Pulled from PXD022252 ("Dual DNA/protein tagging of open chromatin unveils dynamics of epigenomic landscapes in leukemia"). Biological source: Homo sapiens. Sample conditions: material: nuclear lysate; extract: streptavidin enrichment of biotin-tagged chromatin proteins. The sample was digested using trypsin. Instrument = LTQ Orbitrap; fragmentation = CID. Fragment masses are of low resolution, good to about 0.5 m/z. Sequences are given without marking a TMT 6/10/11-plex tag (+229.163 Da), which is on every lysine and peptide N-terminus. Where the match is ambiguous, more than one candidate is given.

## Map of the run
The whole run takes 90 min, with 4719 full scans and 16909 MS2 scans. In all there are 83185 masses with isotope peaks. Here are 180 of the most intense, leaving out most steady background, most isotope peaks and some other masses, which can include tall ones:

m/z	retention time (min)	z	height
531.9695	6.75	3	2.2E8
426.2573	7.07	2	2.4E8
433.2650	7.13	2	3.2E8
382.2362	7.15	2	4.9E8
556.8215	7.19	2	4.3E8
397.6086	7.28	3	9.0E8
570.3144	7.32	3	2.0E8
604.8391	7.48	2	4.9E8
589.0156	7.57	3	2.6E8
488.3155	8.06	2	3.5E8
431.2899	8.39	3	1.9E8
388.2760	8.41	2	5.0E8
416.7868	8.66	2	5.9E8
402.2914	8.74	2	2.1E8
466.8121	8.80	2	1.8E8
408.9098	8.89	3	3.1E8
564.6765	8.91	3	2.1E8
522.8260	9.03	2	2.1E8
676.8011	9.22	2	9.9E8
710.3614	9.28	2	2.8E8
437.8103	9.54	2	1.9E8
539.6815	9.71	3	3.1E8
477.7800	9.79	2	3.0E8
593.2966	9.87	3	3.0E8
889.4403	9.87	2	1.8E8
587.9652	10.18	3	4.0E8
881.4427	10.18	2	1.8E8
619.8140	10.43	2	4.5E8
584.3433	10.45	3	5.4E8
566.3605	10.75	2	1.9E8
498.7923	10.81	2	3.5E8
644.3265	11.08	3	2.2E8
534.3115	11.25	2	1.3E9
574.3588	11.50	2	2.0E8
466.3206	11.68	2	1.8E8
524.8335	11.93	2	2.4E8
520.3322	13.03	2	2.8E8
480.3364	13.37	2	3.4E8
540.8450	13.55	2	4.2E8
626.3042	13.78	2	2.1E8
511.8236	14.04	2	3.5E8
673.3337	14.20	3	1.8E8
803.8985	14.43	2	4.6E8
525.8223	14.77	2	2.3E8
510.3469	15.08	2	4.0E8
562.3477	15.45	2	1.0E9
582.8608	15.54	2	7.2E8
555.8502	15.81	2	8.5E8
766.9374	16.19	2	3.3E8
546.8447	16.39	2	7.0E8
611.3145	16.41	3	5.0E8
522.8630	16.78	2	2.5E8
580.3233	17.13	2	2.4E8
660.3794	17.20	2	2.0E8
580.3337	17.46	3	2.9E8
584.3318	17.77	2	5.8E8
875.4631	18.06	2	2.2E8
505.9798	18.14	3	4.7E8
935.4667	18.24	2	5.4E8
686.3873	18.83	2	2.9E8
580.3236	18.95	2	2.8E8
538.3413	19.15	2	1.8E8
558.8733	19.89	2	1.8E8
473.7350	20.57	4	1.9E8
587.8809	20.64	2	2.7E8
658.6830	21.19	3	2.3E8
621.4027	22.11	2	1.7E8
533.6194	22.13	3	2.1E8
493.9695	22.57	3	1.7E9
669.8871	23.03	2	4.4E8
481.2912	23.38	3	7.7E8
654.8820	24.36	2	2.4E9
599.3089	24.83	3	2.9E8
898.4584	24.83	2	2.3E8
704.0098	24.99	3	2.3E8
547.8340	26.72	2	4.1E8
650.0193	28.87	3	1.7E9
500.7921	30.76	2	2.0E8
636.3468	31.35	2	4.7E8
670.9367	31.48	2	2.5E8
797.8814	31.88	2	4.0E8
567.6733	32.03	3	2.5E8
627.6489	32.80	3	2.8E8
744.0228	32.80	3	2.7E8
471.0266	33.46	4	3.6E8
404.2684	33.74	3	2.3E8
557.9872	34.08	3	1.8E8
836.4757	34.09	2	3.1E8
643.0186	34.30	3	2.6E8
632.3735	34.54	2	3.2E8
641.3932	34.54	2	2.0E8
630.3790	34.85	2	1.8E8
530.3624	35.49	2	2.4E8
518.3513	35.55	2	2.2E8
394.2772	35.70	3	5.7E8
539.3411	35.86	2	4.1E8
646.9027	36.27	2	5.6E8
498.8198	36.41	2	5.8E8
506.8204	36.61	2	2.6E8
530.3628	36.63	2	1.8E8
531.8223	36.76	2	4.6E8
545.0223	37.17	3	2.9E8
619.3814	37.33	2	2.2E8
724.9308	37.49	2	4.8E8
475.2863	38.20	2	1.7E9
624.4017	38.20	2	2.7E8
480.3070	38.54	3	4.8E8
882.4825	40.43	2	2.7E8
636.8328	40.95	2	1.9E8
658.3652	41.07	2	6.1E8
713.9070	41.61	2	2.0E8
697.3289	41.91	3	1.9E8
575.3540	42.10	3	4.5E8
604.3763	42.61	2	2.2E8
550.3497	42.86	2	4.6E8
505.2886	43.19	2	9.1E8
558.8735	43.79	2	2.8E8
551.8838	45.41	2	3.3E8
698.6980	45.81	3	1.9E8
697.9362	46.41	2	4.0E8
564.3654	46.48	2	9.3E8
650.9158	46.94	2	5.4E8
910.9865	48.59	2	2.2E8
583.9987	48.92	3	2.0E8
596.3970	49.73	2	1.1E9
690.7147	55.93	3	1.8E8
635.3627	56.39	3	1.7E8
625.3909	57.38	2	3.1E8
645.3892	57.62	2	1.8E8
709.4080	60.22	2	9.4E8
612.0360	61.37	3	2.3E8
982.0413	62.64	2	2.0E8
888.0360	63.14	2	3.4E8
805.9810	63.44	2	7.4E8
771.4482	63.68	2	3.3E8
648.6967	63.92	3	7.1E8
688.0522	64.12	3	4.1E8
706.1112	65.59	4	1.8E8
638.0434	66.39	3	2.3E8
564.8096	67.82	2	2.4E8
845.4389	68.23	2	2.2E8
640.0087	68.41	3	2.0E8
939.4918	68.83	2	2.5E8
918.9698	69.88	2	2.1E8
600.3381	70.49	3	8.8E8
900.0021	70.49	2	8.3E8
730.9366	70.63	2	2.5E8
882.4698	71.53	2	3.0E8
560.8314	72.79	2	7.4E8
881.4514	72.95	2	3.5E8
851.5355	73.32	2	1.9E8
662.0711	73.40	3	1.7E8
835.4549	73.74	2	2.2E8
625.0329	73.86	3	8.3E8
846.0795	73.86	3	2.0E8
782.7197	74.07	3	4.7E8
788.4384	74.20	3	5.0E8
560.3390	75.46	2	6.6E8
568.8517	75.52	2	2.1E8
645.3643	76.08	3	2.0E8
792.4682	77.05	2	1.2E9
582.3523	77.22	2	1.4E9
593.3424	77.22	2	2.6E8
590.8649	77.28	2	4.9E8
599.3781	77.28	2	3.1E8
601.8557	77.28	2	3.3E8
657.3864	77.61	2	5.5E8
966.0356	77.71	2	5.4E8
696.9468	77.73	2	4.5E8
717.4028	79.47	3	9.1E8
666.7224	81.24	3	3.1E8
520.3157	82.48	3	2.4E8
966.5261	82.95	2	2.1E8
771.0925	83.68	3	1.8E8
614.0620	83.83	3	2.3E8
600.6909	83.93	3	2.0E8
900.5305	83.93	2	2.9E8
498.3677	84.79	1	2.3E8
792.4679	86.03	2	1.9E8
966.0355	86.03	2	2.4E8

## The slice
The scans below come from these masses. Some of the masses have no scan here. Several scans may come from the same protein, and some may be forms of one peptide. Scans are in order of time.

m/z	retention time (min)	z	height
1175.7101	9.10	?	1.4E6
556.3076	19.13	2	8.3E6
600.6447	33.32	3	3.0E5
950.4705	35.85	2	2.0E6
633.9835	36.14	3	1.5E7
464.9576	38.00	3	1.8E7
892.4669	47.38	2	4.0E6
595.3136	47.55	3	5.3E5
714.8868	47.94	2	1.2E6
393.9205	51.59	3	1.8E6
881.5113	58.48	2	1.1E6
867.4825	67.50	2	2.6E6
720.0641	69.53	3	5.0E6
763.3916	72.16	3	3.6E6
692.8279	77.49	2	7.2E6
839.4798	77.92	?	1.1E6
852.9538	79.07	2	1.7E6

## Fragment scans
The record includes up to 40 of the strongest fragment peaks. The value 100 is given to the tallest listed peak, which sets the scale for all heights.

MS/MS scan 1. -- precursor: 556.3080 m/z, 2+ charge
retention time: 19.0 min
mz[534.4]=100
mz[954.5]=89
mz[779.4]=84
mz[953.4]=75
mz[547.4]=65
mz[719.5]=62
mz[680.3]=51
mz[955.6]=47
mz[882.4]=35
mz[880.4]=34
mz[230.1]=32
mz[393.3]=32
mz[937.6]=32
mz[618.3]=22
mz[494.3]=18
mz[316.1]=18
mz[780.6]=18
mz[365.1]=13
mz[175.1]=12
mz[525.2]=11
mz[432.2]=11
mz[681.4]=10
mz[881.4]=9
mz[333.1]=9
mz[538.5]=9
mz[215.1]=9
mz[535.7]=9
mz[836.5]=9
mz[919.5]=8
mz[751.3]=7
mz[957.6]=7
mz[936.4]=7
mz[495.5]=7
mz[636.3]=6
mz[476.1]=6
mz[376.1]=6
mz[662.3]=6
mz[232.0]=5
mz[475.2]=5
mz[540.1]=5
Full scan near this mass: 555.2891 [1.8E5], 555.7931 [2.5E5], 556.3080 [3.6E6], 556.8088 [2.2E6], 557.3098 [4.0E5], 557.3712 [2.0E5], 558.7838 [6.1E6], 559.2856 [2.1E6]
ID: YTWVTGR
Estimated confidence: 99%
Matched peaks:
175.1  y1
232.0  y2
333.1  y3
432.2  y4
618.3  y5
719.5  y6
393.3  b1
494.3  b2
680.3  b3
779.4  b4
880.4  b5
215.1  y2-NH3
316.1  y3-NH3
662.3  b3-H2O
919.5  b6-H2O
365.1  a1
751.3  a4
547.4  precursor-H2O(2+)
495.5  b2 iso1
681.4  b3 iso1
881.4  b5 iso1

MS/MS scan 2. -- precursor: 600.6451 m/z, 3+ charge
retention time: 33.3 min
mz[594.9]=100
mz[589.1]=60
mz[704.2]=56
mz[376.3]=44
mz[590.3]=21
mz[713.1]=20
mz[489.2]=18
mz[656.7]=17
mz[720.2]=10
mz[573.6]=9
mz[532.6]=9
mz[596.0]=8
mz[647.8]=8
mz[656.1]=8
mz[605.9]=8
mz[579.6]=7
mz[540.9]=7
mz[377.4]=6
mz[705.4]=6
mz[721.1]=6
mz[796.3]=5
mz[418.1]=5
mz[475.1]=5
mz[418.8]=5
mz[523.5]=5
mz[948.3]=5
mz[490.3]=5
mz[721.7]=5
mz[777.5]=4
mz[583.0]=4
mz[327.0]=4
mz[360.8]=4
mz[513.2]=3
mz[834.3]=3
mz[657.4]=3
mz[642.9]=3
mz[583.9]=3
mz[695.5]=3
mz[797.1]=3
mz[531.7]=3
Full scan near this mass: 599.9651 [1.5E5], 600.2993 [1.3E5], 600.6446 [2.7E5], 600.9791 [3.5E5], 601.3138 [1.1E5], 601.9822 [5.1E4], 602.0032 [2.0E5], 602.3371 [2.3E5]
ID: FEDVGGNDM[+15.9949]TLK
Estimated confidence: 99%
Matched peaks:
376.3  y1
489.2  y2
540.9  y8(2+)
647.8  y10(2+)
720.2  b4
777.5  b5
656.7  b10(2+)
713.1  b11(2+)
532.6  b8(2+) or y8-NH3(2+)
594.9  precursor-H2O(3+)
377.4  y1 iso1
490.3  y2 iso1
721.1  b4 iso1

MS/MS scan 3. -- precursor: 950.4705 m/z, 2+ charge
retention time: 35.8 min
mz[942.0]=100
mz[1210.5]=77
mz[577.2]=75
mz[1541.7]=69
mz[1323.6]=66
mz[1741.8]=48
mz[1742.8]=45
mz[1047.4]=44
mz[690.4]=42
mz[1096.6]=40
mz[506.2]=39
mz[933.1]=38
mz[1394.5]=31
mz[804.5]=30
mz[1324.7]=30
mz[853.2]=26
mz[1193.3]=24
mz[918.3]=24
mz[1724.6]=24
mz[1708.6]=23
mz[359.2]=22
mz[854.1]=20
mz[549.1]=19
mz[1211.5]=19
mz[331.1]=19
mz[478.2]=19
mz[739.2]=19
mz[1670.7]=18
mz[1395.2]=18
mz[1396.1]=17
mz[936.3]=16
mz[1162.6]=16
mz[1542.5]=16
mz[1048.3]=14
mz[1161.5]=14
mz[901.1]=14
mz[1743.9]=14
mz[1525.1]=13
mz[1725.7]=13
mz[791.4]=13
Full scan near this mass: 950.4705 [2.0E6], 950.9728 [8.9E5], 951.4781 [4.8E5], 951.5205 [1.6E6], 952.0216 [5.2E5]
ID: EFALNNENYSLSNR
Estimated confidence: 99%
Matched peaks:
739.2  y6
853.2  y7
1096.6  y9
1210.5  y10
1323.6  y11
1394.5  y12
1541.7  y13
359.2  b1
506.2  b2
577.2  b3
690.4  b4
804.5  b5
918.3  b6
1047.4  b7
1161.5  b8
1708.6  b13-NH3
331.1  a1
478.2  a2
549.1  y9(2+) or a3
1048.3  b7 iso1
1211.5  y10 iso1
1542.5  y13 iso1

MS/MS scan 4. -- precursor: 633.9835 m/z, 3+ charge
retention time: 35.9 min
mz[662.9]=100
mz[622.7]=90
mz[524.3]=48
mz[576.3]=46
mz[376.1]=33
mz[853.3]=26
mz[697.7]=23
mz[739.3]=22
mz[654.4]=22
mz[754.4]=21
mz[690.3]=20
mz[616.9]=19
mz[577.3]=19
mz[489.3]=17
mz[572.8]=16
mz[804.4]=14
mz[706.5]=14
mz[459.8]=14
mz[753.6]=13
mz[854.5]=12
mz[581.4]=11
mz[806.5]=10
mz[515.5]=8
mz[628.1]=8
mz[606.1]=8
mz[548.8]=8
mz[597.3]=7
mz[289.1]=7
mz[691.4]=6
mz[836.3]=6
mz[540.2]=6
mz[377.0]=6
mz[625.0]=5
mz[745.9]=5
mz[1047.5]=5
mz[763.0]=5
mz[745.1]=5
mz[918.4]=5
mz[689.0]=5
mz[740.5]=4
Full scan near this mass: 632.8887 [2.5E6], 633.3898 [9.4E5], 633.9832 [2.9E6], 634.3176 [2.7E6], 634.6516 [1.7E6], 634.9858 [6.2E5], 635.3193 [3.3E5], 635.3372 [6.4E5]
The same neutral mass as scan 3, in a different charge state and at about the same time. Shared peaks include scan 3's b4, b5, b6, b7, y6 and y7.
ID: EFALNNENYSLSNR
Estimated confidence: 99%
Matched peaks:
289.1  y2
376.1  y3
489.3  y4
576.3  y5
739.3  y6
853.3  y7
548.8  y9(2+)
606.1  y10(2+)
690.3  b4
804.4  b5
918.4  b6
459.8  b6(2+)
1047.5  b7
524.3  b7(2+)
581.4  b8(2+)
662.9  b9(2+)
706.5  b10(2+)
806.5  b12(2+)
836.3  y7-NH3
515.5  b7-H2O(2+)
854.5  b13-H2O(2+)
628.1  precursor-H2O(3+)
377.0  y3 iso1
691.4  b4 iso1
740.5  y6 iso1

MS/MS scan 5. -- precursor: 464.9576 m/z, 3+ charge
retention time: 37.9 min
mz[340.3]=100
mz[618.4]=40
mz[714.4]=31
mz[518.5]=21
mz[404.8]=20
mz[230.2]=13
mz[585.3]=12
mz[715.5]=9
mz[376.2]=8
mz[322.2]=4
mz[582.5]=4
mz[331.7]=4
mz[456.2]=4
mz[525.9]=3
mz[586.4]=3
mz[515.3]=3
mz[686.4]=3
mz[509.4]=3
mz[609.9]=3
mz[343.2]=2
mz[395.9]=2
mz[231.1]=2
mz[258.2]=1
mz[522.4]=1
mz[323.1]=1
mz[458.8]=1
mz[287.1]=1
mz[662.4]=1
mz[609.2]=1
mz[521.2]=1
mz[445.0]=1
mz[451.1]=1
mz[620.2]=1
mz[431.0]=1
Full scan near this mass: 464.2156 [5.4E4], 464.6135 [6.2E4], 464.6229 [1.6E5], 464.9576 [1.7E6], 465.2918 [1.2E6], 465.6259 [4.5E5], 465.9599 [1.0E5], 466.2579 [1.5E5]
ID: ILEEFRK
Estimated confidence: 98%
Matched peaks:
376.2  y1
340.3  y3(2+)
404.8  y4(2+)
525.9  y6(2+)
343.2  b1
456.2  b2
585.3  b3
714.4  b4
509.4  b6(2+)
515.3  y2-NH3
586.4  b3 iso1
715.5  b4 iso1

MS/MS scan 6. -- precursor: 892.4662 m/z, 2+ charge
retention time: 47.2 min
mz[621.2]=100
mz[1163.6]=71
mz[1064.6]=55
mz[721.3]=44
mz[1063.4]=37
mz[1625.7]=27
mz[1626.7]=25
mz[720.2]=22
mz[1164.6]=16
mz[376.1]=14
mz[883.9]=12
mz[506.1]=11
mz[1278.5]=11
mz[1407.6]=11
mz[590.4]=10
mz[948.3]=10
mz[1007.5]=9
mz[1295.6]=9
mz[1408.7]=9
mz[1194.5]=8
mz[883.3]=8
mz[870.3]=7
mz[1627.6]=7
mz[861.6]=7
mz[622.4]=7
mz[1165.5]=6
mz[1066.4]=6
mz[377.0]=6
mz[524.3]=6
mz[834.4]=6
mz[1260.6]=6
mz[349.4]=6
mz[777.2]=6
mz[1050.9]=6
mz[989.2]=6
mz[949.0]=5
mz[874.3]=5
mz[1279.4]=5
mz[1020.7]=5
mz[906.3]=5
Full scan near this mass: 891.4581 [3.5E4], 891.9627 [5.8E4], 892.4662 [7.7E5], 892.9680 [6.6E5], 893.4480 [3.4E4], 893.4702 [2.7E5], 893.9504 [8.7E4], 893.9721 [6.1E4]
Compared with scan 2, this peptide measures about 16.00 Da lighter. Recurring here: that scan's b4, b5 and y1.
ID: FEDVGGNDMTLK
Estimated confidence: 99%
Matched peaks:
376.1  y1
590.4  y3
721.3  y4
1007.5  y7
1064.6  y8
1163.6  y9
1278.5  y10
1407.6  y11
506.1  b2
621.2  b3
720.2  b4
777.2  b5
834.4  b6
948.3  b7
1063.4  b8
1194.5  b9
1295.6  b10
1260.6  y10-H2O
349.4  a1
883.3  precursor-H2O(2+)
622.4  b3 iso1
1164.6  y9 iso1
1279.4  y10 iso1

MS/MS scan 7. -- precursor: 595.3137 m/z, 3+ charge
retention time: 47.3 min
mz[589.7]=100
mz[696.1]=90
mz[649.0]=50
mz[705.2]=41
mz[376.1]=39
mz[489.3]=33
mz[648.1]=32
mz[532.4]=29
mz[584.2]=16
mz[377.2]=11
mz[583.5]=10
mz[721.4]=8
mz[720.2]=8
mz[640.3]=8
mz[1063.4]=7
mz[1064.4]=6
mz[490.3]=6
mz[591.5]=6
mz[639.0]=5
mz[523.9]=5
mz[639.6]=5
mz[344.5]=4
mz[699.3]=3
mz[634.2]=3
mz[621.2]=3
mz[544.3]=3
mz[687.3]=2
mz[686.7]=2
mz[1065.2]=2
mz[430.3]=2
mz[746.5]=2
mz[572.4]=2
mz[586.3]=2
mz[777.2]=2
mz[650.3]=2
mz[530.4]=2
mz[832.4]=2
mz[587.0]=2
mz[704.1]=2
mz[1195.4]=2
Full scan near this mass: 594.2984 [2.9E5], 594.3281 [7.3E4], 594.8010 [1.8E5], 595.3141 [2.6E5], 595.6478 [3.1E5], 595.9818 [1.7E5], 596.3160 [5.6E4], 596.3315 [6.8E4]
The same neutral mass as scan 6, at another charge and at about the same time. Recurring here: scan 6's b3, b4, b8, y1 and y4.
ID: FEDVGGNDMTLK
Estimated confidence: 99%
Matched peaks:
376.1  y1
489.3  y2
721.4  y4
621.2  b3
720.2  b4
1063.4  b8
532.4  b8(2+)
648.1  b10(2+)
705.2  b11(2+)
572.4  y3-H2O
490.3  y2 iso1

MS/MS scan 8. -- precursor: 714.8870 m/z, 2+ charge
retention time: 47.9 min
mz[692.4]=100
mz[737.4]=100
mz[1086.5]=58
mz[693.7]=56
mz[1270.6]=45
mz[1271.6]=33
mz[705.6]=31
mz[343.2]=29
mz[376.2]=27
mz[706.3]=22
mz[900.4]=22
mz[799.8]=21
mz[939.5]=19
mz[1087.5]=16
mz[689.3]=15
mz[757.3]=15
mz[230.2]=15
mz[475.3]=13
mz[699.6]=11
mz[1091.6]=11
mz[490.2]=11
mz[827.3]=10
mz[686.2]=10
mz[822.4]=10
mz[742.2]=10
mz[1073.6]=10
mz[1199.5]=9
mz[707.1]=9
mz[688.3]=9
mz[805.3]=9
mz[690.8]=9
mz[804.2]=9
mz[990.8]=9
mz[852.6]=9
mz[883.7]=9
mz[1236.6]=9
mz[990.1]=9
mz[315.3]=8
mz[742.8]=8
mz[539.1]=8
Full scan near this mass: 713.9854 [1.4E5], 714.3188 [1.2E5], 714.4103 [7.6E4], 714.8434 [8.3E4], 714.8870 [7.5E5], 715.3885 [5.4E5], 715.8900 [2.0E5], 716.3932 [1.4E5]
ID: IFSDLNATYR
Estimated confidence: 99%
Matched peaks:
737.4  y6
939.5  y8
1086.5  y9
343.2  b1
490.2  b2
692.4  b4
1091.6  b8
1073.6  b8-H2O
1236.6  b9-H2O
315.3  a1
705.6  precursor-H2O(2+)
1087.5  y9 iso1

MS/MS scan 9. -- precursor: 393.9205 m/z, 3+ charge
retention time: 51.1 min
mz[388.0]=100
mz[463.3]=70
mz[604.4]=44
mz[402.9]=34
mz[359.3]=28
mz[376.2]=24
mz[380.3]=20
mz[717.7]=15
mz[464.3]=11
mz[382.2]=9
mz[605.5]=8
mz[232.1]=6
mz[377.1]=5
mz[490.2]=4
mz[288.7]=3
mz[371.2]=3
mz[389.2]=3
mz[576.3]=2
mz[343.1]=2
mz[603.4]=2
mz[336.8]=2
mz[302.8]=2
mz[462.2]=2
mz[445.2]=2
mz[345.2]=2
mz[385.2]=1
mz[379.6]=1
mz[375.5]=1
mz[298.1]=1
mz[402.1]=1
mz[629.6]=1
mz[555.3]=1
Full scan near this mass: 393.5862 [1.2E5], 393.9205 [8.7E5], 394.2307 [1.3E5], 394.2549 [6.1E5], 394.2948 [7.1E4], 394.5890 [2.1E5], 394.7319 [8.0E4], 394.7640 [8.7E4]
ID: FLLGGSK
Estimated confidence: 95%
Matched peaks:
376.2  y1
463.3  y2
232.1  y2(2+)
490.2  b2
603.4  b3
359.3  b5(2+)
402.9  b6(2+)
445.2  y2-H2O
336.8  y5-H2O(2+)
462.2  a2
388.0  precursor-H2O(3+)
464.3  y2 iso1

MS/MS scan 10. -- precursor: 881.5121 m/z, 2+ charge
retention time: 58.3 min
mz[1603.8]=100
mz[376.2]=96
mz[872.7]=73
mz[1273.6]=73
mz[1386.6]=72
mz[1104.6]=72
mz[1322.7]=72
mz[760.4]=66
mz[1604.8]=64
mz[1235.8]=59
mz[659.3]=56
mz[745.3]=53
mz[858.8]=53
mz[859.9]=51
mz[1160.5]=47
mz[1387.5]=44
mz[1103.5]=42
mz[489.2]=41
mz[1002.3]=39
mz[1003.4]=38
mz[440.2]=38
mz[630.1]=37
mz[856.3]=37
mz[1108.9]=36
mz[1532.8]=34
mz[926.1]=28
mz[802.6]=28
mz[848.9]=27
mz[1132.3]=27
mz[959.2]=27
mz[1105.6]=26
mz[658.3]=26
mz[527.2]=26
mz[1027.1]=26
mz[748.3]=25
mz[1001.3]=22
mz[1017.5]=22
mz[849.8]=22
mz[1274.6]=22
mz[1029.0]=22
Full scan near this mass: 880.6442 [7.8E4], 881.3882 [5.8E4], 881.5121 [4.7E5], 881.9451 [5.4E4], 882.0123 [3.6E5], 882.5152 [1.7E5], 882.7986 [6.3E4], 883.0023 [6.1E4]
ID: PLSMSEQTGLLK
Estimated confidence: 99%
Matched peaks:
376.2  y1
489.2  y2
659.3  y4
760.4  y5
1017.5  y7
1104.6  y8
1235.8  y9
1322.7  y10
440.2  b2
527.2  b3
658.3  b4
745.3  b5
1103.5  b8
1160.5  b9
1273.6  b10
1386.6  b11
856.3  b6-H2O
872.7  precursor-H2O(2+)
1105.6  y8 iso1
1274.6  b10 iso1
1387.5  b11 iso1

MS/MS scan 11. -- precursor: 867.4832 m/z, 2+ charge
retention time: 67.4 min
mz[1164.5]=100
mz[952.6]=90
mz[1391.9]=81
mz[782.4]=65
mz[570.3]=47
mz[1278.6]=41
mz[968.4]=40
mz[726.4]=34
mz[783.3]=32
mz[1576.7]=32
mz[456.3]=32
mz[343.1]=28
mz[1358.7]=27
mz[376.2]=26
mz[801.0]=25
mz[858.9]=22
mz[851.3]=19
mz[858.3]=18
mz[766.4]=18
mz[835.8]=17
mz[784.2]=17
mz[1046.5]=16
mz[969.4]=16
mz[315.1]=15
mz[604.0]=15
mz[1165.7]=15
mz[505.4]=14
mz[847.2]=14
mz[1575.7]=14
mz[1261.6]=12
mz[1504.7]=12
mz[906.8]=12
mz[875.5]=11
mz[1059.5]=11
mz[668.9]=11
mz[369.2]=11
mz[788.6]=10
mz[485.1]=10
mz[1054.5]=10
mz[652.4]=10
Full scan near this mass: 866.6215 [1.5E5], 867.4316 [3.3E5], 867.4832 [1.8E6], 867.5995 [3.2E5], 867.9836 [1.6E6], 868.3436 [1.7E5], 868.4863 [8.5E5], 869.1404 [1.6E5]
ID: IINPDWNFEK
Estimated confidence: 99%
Matched peaks:
376.2  y1
505.4  y2
652.4  y3
766.4  y4
952.6  y5
1164.5  y7
1278.6  y8
1391.9  y9
343.1  b1
456.3  b2
570.3  b3
782.4  b5
968.4  b6
1358.7  b9
1261.6  y8-NH3
315.1  a1
858.3  precursor-H2O(2+)
783.3  b5 iso1
969.4  b6 iso1
1165.7  y7 iso1

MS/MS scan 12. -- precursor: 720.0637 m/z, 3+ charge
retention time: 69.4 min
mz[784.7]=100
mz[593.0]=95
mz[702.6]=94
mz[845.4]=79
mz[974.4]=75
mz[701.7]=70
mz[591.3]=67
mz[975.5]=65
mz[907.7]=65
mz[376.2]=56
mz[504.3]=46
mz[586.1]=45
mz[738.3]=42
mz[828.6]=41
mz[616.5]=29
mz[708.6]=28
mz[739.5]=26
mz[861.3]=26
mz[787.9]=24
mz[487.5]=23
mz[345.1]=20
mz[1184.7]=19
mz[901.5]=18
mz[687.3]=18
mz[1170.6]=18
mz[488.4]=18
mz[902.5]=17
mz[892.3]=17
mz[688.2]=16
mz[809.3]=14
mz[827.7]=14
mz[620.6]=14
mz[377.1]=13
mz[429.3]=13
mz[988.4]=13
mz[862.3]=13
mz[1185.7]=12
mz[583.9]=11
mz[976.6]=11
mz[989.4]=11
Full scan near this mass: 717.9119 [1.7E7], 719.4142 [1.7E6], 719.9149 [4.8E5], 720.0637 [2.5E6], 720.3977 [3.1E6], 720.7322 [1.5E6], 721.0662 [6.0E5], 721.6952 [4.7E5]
ID: STDTLNLPVSYFSQK
Estimated confidence: 99%
Matched peaks:
376.2  y1
504.3  y2
591.3  y3
738.3  y4
901.5  y5
988.4  y6
1184.7  y8
593.0  y8(2+)
861.3  b6
974.4  b7
1170.6  b9
586.1  b9(2+)
784.7  b12(2+)
892.3  b14(2+)
583.9  y8-H2O(2+)
620.6  b10-H2O(2+)
377.1  y1 iso1
862.3  b6 iso1
1185.7  y8 iso1

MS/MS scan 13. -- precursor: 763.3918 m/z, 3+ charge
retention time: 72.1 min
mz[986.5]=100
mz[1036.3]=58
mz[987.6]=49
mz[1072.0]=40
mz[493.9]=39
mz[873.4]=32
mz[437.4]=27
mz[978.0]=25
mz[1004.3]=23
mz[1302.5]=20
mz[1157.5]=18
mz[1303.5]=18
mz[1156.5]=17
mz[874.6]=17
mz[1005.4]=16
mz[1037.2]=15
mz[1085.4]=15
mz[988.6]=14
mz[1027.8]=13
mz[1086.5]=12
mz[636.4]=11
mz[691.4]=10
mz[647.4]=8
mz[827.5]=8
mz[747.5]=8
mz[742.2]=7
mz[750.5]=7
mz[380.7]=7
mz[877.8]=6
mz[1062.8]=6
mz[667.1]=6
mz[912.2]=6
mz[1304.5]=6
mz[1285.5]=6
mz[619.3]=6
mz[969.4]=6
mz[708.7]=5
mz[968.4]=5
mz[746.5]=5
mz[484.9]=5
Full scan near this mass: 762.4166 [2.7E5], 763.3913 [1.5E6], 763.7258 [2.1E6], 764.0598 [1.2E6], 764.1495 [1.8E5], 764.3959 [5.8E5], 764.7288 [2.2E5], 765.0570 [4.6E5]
ID: DSNTILLPSNPGDVTSMVAQ
Estimated confidence: 90%
Matched peaks:
636.4  y6
1004.3  y10
1302.5  y13
647.4  b4
873.4  b6
437.4  b6(2+)
691.4  b11(2+)
1036.3  b18(2+)
1072.0  b19(2+)
1285.5  y13-NH3
742.2  b5-H2O
969.4  b7-NH3
1062.8  b19-H2O(2+)
493.9  b7(2+) or y10-H2O(2+)
978.0  b17-H2O(2+) or b17-NH3(2+)
986.5  b7 or b17(2+)
874.6  b6 iso1
1005.4  y10 iso1
1303.5  y13 iso1

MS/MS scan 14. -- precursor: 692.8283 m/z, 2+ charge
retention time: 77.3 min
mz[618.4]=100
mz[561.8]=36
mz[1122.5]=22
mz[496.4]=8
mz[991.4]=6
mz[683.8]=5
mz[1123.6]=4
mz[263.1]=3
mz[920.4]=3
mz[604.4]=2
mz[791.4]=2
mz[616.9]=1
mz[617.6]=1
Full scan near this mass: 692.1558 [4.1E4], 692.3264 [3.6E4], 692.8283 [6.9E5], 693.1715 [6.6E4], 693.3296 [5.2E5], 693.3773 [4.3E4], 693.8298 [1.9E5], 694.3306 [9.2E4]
ID: EGPMFEAMIM
Estimated confidence: 90%
Matched peaks:
263.1  y2
791.4  b5
920.4  b6
991.4  b7
1122.5  b8
683.8  precursor-H2O(2+)
1123.6  b8 iso1

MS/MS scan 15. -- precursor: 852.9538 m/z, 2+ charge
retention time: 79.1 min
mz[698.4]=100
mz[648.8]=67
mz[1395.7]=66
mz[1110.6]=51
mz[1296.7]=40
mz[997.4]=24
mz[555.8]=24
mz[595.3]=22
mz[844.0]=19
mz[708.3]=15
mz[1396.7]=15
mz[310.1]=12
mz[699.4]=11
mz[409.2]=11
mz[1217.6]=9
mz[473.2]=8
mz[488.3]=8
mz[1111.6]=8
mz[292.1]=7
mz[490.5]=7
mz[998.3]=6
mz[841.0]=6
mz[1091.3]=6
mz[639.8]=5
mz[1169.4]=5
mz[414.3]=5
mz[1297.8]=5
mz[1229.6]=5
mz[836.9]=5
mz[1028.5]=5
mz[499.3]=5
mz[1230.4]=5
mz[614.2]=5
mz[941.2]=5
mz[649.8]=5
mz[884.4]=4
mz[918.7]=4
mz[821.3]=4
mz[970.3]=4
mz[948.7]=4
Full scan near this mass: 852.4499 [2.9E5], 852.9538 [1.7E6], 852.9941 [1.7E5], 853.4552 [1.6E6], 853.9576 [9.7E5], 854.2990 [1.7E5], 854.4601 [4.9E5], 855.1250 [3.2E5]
ID: EEPPTTLLWVQY
Estimated confidence: 99%
Matched peaks:
310.1  y2
409.2  y3
595.3  y4
708.3  y5
821.3  y6
1217.6  y10
488.3  b2
884.4  b6
997.4  b7
1110.6  b8
1296.7  b9
1395.7  b10
292.1  y2-H2O
844.0  precursor-H2O(2+)
998.3  b7 iso1
1111.6  b8 iso1
1297.8  b9 iso1
1396.7  b10 iso1

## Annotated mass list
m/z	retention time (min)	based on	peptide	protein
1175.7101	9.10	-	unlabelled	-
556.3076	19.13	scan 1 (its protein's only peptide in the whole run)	YTWVTGR	ST7 (rests on one peptide)
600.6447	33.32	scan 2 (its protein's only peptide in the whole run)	FEDVGGNDM[+15.9949]TLK	NVL (rests on one peptide)
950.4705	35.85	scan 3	EFALNNENYSLSNR	LUZP1
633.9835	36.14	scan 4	EFALNNENYSLSNR	LUZP1
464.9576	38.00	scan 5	ILEEFRK	NAA15
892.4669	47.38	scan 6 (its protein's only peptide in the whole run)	FEDVGGNDMTLK	NVL (rests on one peptide)
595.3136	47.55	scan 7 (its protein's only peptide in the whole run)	FEDVGGNDMTLK	NVL (rests on one peptide)
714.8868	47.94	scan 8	IFSDLNATYR	U2SURP
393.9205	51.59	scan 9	FLLGGSK	GARRE1
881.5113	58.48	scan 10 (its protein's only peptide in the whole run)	PLSMSEQTGLLK	ZEB2 (rests on one peptide)
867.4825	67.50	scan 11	IINPDWNFEK	NSF
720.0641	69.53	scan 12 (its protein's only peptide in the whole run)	STDTLNLPVSYFSQK	JRKL (rests on one peptide)
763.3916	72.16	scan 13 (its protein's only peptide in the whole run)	DSNTILLPSNPGDVTSMVAQ	STOML2 (rests on one peptide)
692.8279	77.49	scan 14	EGPMFEAMIM	U2SURP
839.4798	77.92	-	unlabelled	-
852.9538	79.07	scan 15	EEPPTTLLWVQY	NAA15

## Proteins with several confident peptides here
- Scans 5 and 15: 2 peptides of N-alpha-acetyltransferase 15, NatA auxiliary subunit (NAA15, Q9BXJ9). These scans cover residues 170-176 and 367-378 of its 866 residues.
- Scans 8 and 14: 2 peptides of U2 snRNP-associated SURP motif-containing protein (U2SURP, O15042). These scans cover residues 441-450 and 626-635 of its 1029 residues.